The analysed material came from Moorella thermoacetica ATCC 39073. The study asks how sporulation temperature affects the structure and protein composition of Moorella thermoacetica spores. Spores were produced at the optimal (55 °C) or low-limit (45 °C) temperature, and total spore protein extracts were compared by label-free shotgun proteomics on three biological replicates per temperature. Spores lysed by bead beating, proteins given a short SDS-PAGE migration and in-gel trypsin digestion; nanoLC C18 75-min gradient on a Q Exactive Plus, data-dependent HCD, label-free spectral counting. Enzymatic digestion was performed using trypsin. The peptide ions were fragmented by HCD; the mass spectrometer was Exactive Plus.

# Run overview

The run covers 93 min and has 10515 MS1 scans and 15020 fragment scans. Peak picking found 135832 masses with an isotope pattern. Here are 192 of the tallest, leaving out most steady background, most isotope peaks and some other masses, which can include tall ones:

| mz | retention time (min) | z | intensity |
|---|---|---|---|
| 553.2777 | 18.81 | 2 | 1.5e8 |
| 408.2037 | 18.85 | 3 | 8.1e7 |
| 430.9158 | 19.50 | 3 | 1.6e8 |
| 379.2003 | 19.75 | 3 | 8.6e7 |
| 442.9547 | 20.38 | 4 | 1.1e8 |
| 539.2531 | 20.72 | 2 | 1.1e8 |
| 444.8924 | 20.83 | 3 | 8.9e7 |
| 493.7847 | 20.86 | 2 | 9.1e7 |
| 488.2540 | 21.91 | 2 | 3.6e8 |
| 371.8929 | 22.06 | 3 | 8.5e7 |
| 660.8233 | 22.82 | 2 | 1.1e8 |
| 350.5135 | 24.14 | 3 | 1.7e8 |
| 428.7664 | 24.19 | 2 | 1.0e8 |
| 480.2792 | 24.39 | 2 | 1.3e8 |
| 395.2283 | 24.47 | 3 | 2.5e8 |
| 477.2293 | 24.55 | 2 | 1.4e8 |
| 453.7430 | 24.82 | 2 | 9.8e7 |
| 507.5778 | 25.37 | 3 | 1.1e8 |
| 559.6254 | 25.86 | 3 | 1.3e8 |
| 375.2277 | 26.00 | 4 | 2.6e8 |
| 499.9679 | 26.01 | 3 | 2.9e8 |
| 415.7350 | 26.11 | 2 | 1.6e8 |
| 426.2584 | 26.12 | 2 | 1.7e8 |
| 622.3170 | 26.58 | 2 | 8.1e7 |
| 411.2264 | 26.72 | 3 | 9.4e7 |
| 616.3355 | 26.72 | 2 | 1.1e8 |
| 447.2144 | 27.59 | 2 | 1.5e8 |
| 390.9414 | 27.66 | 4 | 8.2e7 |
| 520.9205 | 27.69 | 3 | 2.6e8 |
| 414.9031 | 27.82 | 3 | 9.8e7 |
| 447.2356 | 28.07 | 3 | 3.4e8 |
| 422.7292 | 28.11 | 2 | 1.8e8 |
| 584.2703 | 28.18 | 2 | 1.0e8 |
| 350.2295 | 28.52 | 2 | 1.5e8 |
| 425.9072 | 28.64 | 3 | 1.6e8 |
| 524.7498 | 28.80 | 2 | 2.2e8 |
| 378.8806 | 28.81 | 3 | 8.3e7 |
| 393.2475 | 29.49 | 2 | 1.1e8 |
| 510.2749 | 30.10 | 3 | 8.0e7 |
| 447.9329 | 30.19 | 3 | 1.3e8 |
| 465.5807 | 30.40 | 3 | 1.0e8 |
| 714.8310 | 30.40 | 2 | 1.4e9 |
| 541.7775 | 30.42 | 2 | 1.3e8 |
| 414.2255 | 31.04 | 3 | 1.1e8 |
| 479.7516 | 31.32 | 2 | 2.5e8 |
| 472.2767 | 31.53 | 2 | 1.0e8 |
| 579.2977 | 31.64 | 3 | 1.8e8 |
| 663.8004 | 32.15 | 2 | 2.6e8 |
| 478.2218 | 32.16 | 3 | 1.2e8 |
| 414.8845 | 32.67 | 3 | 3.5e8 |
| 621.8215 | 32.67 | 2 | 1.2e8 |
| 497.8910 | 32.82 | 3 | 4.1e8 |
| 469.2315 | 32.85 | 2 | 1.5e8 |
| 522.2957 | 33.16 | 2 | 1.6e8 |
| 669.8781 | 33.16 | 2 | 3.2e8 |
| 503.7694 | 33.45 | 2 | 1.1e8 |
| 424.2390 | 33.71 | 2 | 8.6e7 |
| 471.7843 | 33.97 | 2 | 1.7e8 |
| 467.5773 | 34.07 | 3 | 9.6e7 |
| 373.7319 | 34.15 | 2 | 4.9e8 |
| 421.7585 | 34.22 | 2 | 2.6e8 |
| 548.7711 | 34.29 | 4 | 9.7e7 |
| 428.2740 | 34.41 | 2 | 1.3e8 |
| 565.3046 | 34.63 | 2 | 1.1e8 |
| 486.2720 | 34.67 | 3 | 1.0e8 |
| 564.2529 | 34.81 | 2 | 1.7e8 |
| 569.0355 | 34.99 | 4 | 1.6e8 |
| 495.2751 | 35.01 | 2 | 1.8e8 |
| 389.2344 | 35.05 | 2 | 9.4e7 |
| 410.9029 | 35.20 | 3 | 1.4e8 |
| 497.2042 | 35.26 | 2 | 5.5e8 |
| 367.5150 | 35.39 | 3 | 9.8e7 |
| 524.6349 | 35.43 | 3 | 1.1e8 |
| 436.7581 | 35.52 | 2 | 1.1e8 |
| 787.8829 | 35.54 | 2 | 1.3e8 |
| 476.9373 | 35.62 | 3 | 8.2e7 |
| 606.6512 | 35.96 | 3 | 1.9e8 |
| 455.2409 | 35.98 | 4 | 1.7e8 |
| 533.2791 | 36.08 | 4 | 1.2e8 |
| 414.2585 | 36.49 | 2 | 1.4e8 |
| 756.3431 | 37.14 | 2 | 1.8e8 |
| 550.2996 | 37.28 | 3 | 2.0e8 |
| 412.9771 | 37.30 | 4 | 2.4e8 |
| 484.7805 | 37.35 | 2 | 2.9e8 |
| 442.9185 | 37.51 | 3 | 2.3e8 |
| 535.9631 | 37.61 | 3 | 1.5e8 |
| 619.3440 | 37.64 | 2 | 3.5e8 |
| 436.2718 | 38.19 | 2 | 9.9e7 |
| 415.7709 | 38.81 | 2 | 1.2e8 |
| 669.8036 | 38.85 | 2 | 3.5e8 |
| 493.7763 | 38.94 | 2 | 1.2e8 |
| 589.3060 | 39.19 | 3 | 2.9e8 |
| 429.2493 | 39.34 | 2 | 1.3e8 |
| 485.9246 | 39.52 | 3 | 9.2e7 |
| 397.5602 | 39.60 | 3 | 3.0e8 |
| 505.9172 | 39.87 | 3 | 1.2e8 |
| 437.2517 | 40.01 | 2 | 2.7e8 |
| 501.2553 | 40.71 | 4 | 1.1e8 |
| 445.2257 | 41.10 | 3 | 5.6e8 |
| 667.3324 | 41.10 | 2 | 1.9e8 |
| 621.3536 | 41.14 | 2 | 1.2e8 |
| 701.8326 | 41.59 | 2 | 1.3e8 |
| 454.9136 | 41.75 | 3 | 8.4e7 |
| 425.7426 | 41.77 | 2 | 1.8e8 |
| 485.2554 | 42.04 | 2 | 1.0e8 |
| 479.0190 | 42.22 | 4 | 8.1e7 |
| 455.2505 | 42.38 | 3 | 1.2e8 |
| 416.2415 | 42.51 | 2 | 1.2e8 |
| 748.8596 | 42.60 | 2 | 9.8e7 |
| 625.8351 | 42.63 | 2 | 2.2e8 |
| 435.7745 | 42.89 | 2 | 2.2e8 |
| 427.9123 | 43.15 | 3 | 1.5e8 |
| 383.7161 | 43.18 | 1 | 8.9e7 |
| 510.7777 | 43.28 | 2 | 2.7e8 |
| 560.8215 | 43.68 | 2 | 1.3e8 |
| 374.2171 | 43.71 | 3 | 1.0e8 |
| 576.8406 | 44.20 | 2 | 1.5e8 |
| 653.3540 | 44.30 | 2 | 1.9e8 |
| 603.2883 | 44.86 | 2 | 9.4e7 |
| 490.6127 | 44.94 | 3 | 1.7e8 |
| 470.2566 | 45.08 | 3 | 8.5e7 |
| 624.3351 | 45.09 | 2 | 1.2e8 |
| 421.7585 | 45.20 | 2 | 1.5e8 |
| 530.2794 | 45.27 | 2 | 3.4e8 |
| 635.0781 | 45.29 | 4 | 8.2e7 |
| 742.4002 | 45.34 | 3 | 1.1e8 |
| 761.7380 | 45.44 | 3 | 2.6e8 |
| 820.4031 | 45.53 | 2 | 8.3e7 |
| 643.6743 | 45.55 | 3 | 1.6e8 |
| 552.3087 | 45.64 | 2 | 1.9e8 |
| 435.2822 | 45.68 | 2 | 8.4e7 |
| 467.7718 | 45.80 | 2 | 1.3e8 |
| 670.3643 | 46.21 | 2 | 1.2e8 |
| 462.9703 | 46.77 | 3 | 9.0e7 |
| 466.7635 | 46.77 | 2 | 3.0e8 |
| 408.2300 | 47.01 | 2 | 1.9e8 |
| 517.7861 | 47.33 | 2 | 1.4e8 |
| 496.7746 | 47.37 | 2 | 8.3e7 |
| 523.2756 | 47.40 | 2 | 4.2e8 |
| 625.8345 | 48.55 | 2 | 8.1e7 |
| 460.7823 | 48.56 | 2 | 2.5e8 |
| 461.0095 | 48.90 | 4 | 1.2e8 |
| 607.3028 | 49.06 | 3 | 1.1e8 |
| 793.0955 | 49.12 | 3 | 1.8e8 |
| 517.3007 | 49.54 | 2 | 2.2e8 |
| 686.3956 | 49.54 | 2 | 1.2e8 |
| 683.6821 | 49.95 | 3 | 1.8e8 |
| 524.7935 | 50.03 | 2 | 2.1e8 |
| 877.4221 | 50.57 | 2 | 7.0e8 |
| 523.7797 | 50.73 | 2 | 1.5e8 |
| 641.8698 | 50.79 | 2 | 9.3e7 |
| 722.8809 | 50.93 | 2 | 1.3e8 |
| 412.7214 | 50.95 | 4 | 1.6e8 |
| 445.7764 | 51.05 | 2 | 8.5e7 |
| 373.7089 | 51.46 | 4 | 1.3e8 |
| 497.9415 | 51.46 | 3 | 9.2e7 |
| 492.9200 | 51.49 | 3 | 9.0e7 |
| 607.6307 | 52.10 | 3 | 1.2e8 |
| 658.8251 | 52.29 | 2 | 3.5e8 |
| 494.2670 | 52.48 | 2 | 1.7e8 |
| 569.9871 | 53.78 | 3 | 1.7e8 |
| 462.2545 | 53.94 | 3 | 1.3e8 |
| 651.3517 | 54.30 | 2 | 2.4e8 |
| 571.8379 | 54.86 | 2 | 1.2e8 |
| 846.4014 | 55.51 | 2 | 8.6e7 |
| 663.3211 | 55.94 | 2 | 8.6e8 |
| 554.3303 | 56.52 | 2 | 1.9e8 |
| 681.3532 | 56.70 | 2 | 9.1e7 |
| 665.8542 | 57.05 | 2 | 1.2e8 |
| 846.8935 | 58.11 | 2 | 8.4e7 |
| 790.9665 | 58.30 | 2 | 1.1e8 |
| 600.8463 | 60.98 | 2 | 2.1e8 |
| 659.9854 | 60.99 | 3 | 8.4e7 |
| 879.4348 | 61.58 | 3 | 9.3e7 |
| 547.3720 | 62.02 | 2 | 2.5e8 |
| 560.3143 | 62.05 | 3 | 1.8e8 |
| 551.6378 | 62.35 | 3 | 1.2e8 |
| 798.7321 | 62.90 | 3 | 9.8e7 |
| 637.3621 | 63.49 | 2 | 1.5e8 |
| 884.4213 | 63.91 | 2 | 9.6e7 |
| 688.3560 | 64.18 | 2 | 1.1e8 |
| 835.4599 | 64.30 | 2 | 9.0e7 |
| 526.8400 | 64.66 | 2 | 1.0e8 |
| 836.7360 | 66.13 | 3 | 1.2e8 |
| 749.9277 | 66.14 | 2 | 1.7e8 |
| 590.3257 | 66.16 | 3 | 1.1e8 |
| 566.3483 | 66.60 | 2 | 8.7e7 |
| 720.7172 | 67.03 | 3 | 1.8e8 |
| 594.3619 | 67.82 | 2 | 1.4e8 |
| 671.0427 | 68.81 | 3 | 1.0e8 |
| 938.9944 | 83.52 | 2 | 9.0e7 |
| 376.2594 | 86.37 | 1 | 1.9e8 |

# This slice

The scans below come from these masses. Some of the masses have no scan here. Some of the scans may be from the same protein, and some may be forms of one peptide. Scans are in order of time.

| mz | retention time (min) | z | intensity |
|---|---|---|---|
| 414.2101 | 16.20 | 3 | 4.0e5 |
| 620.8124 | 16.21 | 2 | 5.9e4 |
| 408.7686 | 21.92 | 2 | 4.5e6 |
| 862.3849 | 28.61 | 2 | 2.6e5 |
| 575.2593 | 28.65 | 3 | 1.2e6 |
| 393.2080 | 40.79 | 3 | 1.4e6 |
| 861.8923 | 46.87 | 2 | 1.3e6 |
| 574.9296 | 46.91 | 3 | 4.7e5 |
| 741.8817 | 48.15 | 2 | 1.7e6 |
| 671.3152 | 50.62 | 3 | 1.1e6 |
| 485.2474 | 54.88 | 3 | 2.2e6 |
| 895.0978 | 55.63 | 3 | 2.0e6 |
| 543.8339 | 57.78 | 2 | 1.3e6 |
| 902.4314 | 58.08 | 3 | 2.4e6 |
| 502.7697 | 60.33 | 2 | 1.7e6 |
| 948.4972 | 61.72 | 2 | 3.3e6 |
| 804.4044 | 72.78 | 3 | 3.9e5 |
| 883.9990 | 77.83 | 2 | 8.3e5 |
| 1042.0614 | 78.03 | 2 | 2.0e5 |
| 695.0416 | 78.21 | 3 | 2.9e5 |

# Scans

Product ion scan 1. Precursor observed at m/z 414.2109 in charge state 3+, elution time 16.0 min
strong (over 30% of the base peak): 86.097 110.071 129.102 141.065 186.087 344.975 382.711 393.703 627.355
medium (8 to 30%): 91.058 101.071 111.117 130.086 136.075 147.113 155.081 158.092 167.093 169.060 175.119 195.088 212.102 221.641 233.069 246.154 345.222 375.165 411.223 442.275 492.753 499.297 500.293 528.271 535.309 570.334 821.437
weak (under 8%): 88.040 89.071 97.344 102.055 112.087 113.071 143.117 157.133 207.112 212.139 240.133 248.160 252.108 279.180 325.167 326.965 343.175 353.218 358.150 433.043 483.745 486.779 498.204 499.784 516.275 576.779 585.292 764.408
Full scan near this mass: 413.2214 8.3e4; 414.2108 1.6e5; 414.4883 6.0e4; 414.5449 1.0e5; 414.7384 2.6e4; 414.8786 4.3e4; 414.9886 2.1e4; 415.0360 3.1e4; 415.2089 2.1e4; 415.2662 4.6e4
Proposed peptide: ANAYGHGAGPVAR
Match confidence: 0.99
Marked peaks: 175.119 (y1); 246.154 (y2); 345.222 (y3); 442.275 (y4); 221.641 (y4^2+); 499.297 (y5); 570.334 (y6); 627.355 (y7); 764.408 (y8); 382.711 (y8^2+); 821.437 (y9); 411.223 (y9^2+); 492.753 (y10^2+); 528.271 (y11^2+); 585.292 (y12^2+); 186.087 (b2); 576.779 (y12-NH3^2+); 169.060 (b2-NH3); 158.092 (a2); 155.081 (internal GP); 167.093 (internal GH-CO); 195.088 (internal GH); 252.108 (internal GHG); 358.150 (internal YGH); 110.071 (Imm-H); 112.087 (Imm-R-NH3); 136.075 (Imm-Y)

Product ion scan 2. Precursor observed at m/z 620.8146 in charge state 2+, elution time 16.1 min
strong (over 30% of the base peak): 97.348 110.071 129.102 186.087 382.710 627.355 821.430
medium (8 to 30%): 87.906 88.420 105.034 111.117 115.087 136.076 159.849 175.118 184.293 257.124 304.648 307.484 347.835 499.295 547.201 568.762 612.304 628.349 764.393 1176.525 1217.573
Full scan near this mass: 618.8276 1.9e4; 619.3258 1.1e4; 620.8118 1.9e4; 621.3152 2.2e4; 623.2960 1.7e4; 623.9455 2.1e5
The same neutral mass as scan 1, at another charge and at about the same time. Shared peaks include scan 1's b2, y1, y5, y7, y8^2+ and y9.
Proposed peptide: ANAYGHGAGPVAR
Match confidence: 0.99
Marked peaks: 175.118 (y1); 499.295 (y5); 627.355 (y7); 382.710 (y8^2+); 821.430 (y9); 186.087 (b2); 257.124 (b3); 110.071 (Imm-H); 136.076 (Imm-Y)

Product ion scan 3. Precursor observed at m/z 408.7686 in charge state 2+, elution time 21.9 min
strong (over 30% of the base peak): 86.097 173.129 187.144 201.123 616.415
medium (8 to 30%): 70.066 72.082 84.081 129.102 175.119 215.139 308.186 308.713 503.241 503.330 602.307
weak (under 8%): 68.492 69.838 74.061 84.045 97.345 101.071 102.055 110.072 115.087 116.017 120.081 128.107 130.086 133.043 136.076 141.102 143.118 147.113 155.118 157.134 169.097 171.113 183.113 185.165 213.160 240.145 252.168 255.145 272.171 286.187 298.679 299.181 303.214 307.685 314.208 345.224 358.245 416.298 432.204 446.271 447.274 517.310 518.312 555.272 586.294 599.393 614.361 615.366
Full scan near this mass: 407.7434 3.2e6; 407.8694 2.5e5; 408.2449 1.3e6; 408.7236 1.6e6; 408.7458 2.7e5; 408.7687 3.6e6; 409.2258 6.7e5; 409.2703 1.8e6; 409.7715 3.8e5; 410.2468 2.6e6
Proposed peptide: TVISIKR
Match confidence: 0.99
Marked peaks: 175.119 (y1); 303.214 (y2); 416.298 (y3); 503.330 (y4); 252.168 (y4^2+); 616.415 (y5); 308.713 (y5^2+); 358.245 (y6^2+); 201.123 (b2); 314.208 (b3); 286.187 (y2-NH3); 599.393 (y5-NH3); 183.113 (b2-H2O); 74.061 (a1); 173.129 (a2); 185.165 (internal VI-CO); 213.160 (internal VI); 72.082 (Imm-V); 84.081 (Imm-K-NH3); 86.097 (Imm-L/I)
Likely interfering peptide: LSPATVAR (2+), giving 345.224 (y3); 446.271 (y4); 517.310 (y5); 614.361 (y6)

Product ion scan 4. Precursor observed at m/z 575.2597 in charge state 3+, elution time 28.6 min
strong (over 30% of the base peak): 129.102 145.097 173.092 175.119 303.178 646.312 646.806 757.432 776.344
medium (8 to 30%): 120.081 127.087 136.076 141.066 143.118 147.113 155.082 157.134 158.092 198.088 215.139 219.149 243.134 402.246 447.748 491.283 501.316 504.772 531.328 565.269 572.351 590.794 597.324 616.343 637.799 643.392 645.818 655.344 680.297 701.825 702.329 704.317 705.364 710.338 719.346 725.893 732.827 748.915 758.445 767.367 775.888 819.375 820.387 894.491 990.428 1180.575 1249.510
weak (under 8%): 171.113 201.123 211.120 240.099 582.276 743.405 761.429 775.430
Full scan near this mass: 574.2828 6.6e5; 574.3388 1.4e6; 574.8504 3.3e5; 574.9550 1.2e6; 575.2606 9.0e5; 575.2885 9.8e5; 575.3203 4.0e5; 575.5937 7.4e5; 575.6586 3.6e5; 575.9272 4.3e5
Proposed peptide: ATSGN[Deamidated]NRLGGDDFDQR
Match confidence: 0.95
Marked peaks: 175.119 (y1); 303.178 (y2); 565.269 (y4); 680.297 (y5); 646.806 (y11^2+); 704.317 (y12^2+); 732.827 (y13^2+); 776.344 (y14^2+); 173.092 (b2); 158.092 (y1-NH3); 637.799 (y11-H2O^2+); 155.082 (b2-H2O); 145.097 (a2); 143.118 (internal LG-CO); 171.113 (internal LG); 120.081 (Imm-F)

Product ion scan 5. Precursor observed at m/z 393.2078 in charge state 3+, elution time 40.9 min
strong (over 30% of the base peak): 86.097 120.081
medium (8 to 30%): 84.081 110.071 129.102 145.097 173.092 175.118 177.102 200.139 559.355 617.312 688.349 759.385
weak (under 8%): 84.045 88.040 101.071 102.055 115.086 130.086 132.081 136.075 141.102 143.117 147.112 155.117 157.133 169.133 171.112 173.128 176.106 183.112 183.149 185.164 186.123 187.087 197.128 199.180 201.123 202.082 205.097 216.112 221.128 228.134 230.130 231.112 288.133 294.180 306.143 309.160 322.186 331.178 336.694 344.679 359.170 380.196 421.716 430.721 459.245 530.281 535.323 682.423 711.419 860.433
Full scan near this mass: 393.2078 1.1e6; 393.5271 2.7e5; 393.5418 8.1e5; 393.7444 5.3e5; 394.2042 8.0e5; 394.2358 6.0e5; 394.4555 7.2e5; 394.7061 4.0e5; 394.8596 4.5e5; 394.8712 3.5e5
Proposed peptide: LGFTAASAHFR
Match confidence: 0.99
Marked peaks: 175.118 (y1); 322.186 (y2); 459.245 (y3); 530.281 (y4); 617.312 (y5); 309.160 (y5^2+); 688.349 (y6); 344.679 (y6^2+); 759.385 (y7); 380.196 (y7^2+); 860.433 (y8); 430.721 (y8^2+); 171.112 (b2); 421.716 (y8-H2O^2+); 143.117 (a2); 145.097 (internal TA-CO); 173.092 (internal TA); 177.102 (internal GF-CO); 205.097 (internal GF); 288.133 (internal GFT-H2O); 306.143 (internal GFT); 86.097 (Imm-L/I); 110.071 (Imm-H); 120.081 (Imm-F)

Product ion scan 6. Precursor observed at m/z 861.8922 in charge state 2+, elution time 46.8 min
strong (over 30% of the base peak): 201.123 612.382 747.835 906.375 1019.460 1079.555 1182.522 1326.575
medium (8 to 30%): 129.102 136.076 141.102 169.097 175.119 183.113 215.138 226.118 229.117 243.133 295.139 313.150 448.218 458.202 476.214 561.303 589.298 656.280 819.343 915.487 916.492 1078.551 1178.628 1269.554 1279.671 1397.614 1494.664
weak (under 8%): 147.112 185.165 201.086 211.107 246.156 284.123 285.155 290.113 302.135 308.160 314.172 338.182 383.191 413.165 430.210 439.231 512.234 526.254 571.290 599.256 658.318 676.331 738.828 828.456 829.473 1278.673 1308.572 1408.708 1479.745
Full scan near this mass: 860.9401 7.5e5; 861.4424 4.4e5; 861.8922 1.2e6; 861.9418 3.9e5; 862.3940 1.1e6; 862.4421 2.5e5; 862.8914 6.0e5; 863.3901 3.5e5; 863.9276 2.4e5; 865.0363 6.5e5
Proposed peptide: EVPAGSYISYGC[Carbamidomethyl]TYR
Match confidence: 0.99
Marked peaks: 175.119 (y1); 338.182 (y2); 439.231 (y3); 599.256 (y4); 656.280 (y5); 819.343 (y6); 906.375 (y7); 1019.460 (y8); 1182.522 (y9); 1269.554 (y10); 1326.575 (y11); 1397.614 (y12); 1494.664 (y13); 747.835 (y13^2+); 229.117 (b2); 1308.572 (y11-H2O); 738.828 (y13-H2O^2+); 211.107 (b2-H2O); 308.160 (b3-H2O); 201.123 (a2); 141.102 (internal PA-CO); 169.097 (internal PA); 226.118 (internal PAG); 313.150 (internal PAGS); 476.214 (internal PAGSY); 589.298 (internal PAGSYI); 136.076 (Imm-Y)
Likely interfering peptide: IEAETVYSTDPVAVAR (2+), giving 243.133 (b2); 246.156 (y2); 314.172 (b3); 612.382 (y6); 828.456 (y8); 915.487 (y9); 1078.551 (y10); 1278.673 (y12)

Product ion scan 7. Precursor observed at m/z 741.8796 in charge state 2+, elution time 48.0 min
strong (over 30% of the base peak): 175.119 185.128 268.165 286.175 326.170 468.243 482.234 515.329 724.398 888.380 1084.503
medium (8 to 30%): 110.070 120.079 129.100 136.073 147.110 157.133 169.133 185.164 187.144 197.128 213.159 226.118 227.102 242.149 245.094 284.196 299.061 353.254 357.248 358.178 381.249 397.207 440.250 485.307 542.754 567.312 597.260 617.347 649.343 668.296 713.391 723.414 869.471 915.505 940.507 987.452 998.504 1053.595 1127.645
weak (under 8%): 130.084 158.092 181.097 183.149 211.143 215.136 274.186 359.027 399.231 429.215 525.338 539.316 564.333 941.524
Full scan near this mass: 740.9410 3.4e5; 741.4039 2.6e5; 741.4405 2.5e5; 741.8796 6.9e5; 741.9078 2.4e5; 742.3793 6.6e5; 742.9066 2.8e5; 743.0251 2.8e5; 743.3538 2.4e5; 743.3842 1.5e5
Proposed peptide: IATLPVGYADGYSR
Match confidence: 0.99
Marked peaks: 175.119 (y1); 482.234 (y4); 597.260 (y5); 668.296 (y6); 888.380 (y8); 987.452 (y9); 1084.503 (y10); 542.754 (y10^2+); 185.128 (b2); 286.175 (b3); 158.092 (y1-NH3); 268.165 (b3-H2O); 381.249 (b4-H2O); 157.133 (a2); 136.073 (Imm-Y)

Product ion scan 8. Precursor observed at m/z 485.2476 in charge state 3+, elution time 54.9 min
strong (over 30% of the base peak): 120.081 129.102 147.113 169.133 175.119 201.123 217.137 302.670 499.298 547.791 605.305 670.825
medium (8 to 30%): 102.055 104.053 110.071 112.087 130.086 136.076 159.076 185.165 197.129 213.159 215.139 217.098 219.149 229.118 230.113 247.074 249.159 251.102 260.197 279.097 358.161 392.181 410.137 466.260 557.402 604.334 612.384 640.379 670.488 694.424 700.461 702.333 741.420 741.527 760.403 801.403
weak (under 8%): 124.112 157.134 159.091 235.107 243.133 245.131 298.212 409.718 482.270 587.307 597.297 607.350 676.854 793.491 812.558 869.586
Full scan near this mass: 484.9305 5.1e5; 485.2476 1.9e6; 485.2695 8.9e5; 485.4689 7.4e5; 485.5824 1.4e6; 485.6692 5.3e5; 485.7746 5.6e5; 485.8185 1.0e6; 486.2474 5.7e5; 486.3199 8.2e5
Proposed peptide: IMDYLVDIC[Carbamidomethyl]RR
Match confidence: 0.99
Marked peaks: 175.119 (y1); 604.334 (y4); 302.670 (y4^2+); 409.718 (y6^2+); 466.260 (y7^2+); 547.791 (y8^2+); 605.305 (y9^2+); 670.825 (y10^2+); 245.131 (b2); 587.307 (y4-NH3); 702.333 (y5-NH3); 801.403 (y6-NH3); 217.137 (a2); 392.181 (internal DYL); 410.137 (internal MDY); 104.053 (Imm-M); 112.087 (Imm-R-NH3); 136.076 (Imm-Y)

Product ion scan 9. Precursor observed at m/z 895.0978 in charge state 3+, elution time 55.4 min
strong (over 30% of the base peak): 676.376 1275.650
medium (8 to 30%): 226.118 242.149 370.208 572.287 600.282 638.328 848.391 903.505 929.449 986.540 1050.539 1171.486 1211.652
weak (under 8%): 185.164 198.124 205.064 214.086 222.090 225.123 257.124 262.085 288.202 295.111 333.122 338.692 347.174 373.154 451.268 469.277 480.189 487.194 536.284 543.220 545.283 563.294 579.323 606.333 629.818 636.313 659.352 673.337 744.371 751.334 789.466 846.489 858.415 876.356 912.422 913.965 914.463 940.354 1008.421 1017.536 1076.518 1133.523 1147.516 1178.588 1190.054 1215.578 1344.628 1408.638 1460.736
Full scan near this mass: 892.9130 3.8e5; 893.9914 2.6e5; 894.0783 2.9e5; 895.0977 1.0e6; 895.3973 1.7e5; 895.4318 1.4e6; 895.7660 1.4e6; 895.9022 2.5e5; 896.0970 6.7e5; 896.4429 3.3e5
Proposed peptide: no reliable match

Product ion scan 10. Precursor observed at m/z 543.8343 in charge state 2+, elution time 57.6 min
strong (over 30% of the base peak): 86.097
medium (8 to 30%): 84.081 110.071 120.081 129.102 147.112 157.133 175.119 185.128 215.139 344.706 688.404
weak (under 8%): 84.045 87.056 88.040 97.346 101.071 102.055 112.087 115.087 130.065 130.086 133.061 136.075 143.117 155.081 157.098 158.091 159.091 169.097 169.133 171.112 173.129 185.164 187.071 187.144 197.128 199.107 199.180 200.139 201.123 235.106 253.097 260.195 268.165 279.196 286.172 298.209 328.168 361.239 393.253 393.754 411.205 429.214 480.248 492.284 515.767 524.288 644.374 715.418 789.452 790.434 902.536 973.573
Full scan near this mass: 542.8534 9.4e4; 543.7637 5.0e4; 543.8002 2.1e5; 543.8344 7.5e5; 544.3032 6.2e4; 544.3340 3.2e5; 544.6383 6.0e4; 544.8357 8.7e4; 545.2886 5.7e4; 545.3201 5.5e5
Proposed peptide: LALTPVMTLK
Match confidence: 0.99
Marked peaks: 147.112 (y1); 260.195 (y2); 492.284 (y4); 688.404 (y6); 344.706 (y6^2+); 789.452 (y7); 902.536 (y8); 973.573 (y9); 185.128 (b2); 298.209 (b3); 129.102 (y1-H2O); 130.086 (y1-NH3); 157.133 (a2); 169.133 (internal PV-CO); 171.112 (internal TP-CO); 187.144 (internal LT-CO); 197.128 (internal PV); 199.107 (internal TP); 215.139 (internal LT); 328.168 (internal PVM); 429.214 (internal TPVM); 84.081 (Imm-K-NH3); 86.097 (Imm-L/I)

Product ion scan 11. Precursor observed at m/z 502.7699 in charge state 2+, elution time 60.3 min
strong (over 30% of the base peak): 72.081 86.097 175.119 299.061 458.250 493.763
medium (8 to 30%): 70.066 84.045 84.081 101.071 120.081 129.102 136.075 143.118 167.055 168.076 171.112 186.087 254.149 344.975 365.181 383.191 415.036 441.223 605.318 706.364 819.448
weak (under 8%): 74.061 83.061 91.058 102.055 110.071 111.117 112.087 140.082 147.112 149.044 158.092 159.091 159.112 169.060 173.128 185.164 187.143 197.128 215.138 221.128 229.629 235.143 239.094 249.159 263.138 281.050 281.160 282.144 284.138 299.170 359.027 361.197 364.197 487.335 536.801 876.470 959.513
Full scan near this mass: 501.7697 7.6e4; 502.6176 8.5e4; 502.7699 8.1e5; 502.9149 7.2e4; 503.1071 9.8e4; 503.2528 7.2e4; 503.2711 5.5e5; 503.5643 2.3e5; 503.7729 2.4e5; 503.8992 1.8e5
Proposed peptide: QGITFPWR
Match confidence: 0.99
Marked peaks: 175.119 (y1); 361.197 (y2); 458.250 (y3); 605.318 (y4); 706.364 (y5); 819.448 (y6); 876.470 (y7); 186.087 (b2); 299.170 (b3); 441.223 (y3-NH3); 168.076 (b2-H2O); 169.060 (b2-NH3); 281.160 (b3-H2O); 282.144 (b3-NH3); 383.191 (b4-NH3); 101.071 (a1); 158.092 (a2); 493.763 (prec-H2O^2+); 143.118 (internal GI-CO); 171.112 (internal GI); 187.143 (internal IT-CO); 197.128 (internal IT-H2O); 215.138 (internal IT); 284.138 (internal PW); 70.066 (Imm-P); 74.061 (Imm-T); 84.045 (Imm-Q-NH3); 86.097 (Imm-L/I); 112.087 (Imm-R-NH3); 120.081 (Imm-F); 159.091 (Imm-W)

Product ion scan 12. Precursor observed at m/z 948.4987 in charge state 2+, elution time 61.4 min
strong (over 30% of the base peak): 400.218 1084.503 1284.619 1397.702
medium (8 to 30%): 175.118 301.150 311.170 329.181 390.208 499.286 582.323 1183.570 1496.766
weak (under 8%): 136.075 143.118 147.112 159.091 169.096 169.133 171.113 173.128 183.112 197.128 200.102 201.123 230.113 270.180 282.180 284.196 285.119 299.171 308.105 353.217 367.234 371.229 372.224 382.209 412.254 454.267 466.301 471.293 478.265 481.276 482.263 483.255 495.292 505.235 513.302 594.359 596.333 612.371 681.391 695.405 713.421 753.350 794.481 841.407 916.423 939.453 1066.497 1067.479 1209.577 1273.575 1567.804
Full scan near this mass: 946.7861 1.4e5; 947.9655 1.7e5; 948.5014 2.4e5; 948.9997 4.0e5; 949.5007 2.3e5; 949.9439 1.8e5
Proposed peptide: VTQAVITVPAYFTDSQR
Match confidence: 0.99
Marked peaks: 175.118 (y1); 390.208 (y3); 505.235 (y4); 753.350 (y6); 1084.503 (y9); 1183.570 (y10); 1284.619 (y11); 1397.702 (y12); 1496.766 (y13); 1567.804 (y14); 201.123 (b2); 329.181 (b3); 400.218 (b4); 499.286 (b5); 612.371 (b6); 713.421 (b7); 1066.497 (y9-H2O); 1067.479 (y9-NH3); 183.112 (b2-H2O); 311.170 (b3-H2O); 382.209 (b4-H2O); 481.276 (b5-H2O); 482.263 (b5-NH3); 594.359 (b6-H2O); 695.405 (b7-H2O); 794.481 (b8-H2O); 173.128 (a2); 372.224 (a4); 471.293 (a5); 143.118 (internal AV-CO); 169.096 (internal PA); 169.133 (internal VP-CO); 171.113 (internal AV); 197.128 (internal VP); 200.102 (internal QA); 230.113 (internal TQ); 284.196 (internal AVI); 299.171 (internal QAV); 301.150 (internal TQA); 412.254 (internal QAVI); 136.075 (Imm-Y)

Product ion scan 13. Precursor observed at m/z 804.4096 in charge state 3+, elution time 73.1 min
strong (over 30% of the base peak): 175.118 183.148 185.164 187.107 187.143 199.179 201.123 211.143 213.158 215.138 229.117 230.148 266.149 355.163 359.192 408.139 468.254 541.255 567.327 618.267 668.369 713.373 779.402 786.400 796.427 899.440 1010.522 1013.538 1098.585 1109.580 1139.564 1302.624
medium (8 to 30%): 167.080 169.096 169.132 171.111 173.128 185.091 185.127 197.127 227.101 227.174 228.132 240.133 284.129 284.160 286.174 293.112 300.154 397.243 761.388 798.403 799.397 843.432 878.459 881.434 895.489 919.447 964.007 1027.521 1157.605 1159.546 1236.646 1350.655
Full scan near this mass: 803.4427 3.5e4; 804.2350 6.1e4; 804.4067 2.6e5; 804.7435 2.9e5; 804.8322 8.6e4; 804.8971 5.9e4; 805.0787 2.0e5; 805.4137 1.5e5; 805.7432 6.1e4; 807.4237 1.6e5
Proposed peptide: not identified

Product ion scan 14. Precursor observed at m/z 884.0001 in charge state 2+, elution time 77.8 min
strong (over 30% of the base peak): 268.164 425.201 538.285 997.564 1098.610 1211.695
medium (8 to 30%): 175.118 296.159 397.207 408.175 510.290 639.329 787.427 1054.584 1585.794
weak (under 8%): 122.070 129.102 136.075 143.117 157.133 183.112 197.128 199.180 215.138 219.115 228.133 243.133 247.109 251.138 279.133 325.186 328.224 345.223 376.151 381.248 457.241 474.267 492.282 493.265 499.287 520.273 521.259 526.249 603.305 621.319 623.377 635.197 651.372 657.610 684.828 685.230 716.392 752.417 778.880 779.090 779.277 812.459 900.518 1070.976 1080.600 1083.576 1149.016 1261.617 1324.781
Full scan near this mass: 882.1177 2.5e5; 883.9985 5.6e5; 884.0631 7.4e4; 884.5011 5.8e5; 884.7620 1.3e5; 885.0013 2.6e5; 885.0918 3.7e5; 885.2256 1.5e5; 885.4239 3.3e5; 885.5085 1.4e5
Proposed peptide: unknown

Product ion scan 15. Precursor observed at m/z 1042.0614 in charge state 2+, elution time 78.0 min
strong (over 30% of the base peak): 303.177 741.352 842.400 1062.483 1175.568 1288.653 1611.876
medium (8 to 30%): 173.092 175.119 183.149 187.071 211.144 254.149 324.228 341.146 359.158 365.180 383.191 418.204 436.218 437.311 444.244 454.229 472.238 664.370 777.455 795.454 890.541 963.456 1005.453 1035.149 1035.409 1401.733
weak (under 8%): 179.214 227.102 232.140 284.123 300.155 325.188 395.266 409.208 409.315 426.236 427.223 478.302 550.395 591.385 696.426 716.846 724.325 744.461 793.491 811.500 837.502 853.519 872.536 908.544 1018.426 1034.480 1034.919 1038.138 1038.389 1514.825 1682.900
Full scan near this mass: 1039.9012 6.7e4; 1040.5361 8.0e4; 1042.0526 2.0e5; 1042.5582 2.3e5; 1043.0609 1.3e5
Proposed peptide: EGITAPLLILGYTPPEDAGR
Match confidence: 0.99
Marked peaks: 175.119 (y1); 232.140 (y2); 303.177 (y3); 418.204 (y4); 741.352 (y7); 842.400 (y8); 1005.453 (y9); 1062.483 (y10); 1175.568 (y11); 1288.653 (y12); 1401.733 (y13); 1514.825 (y14); 1611.876 (y15); 1682.900 (y16); 187.071 (b2); 300.155 (b3); 472.238 (b5); 795.454 (b8); 908.544 (b9); 724.325 (y7-NH3); 383.191 (b4-H2O); 454.229 (b5-H2O); 664.370 (b7-H2O); 777.455 (b8-H2O); 890.541 (b9-H2O); 444.244 (a5); 173.092 (internal TA); 183.149 (internal PL-CO); 211.144 (internal PL); 227.102 (internal PE); 324.228 (internal PLL); 395.266 (internal APLL); 437.311 (internal PLLI); 550.395 (internal PLLIL)

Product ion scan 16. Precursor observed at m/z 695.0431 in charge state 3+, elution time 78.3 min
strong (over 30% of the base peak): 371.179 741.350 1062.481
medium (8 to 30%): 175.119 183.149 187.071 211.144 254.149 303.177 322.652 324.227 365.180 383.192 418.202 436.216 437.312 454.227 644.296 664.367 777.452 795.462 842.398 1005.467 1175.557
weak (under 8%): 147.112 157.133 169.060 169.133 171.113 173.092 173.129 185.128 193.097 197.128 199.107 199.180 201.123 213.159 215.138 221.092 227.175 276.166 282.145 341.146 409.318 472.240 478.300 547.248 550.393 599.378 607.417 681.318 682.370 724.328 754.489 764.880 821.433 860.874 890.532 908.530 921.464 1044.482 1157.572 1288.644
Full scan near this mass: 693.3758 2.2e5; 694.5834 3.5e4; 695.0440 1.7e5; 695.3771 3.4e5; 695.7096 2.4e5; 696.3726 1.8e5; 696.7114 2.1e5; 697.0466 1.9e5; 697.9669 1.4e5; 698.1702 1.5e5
The same neutral mass as scan 15, at another charge and at about the same time. Recurring here: that scan's y3, y4, y7, y8, y9, y10, y11 and y12.
Proposed peptide: EGITAPLLILGYTPPEDAGR
Match confidence: 0.99
Marked peaks: 175.119 (y1); 303.177 (y3); 418.202 (y4); 547.248 (y5); 644.296 (y6); 322.652 (y6^2+); 741.350 (y7); 371.179 (y7^2+); 842.398 (y8); 1005.467 (y9); 1062.481 (y10); 1175.557 (y11); 1288.644 (y12); 187.071 (b2); 472.240 (b5); 682.370 (b7); 795.462 (b8); 908.530 (b9); 724.328 (y7-NH3); 1044.482 (y10-H2O); 1157.572 (y11-H2O); 169.060 (b2-H2O); 282.145 (b3-H2O); 383.192 (b4-H2O); 454.227 (b5-H2O); 664.367 (b7-H2O); 777.452 (b8-H2O); 890.532 (b9-H2O); 171.113 (internal GI); 173.092 (internal TA); 183.149 (internal PL-CO); 193.097 (internal GY-CO); 197.128 (internal IT-H2O); 199.107 (internal TP); 199.180 (internal LL-CO); 211.144 (internal PL); 215.138 (internal IT); 221.092 (internal GY); 227.175 (internal LL); 324.227 (internal PLL); 437.312 (internal PLLI); 550.393 (internal PLLIL); 607.417 (internal PLLILG)

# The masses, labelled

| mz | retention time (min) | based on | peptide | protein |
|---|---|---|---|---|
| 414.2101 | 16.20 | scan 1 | ANAYGHGAGPVAR | Alanine racemase (Q2RGI3) |
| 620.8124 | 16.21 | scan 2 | ANAYGHGAGPVAR | Alanine racemase (Q2RGI3) |
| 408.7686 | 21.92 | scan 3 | TVISIKR | dnaK |
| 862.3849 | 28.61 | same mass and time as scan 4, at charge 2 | ATSGN[Deamidated]NRLGGDDFDQR | dnaK |
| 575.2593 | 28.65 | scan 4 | ATSGN[Deamidated]NRLGGDDFDQR | dnaK |
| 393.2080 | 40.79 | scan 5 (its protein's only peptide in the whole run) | LGFTAASAHFR | CRISPR-associated protein Cas5 (Q2RHQ8) (rests on one peptide) |
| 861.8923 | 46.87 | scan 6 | EVPAGSYISYGC[Carbamidomethyl]TYR | Alanine racemase (Q2RGI3) |
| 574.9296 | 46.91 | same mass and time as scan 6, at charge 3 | EVPAGSYISYGC[Carbamidomethyl]TYR | Alanine racemase (Q2RGI3) |
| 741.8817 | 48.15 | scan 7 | IATLPVGYADGYSR | Alanine racemase (Q2RGI3) |
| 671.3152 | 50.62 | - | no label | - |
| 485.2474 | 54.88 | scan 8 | IMDYLVDIC[Carbamidomethyl]RR | dnaK |
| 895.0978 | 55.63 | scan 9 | no label | - |
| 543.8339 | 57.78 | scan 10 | LALTPVMTLK | Alanine racemase (Q2RGI3) |
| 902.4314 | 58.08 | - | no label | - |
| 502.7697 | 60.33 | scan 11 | QGITFPWR | Alanine racemase (Q2RGI3) |
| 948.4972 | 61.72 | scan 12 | VTQAVITVPAYFTDSQR | dnaK |
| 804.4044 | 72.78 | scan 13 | no label | - |
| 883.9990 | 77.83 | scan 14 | no label | - |
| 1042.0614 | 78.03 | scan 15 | EGITAPLLILGYTPPEDAGR | Alanine racemase (Q2RGI3) |
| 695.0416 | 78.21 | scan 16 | EGITAPLLILGYTPPEDAGR | Alanine racemase (Q2RGI3) |

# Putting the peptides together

- Scans 1, 2, 6, 7, 10, 11, 15 and 16: 6 peptides of Alanine racemase (Moth_2167, Q2RGI3). These scans cover residues 37-49, 73-92, 192-199, 238-247, 255-269 and 276-289 of its 373 residues.
- Scans 3, 4, 8 and 12: 4 peptides of Chaperone protein DnaK (dnaK, Q2RKX4). These scans cover residues 65-71, 111-127 and 191-217 of its 612 residues.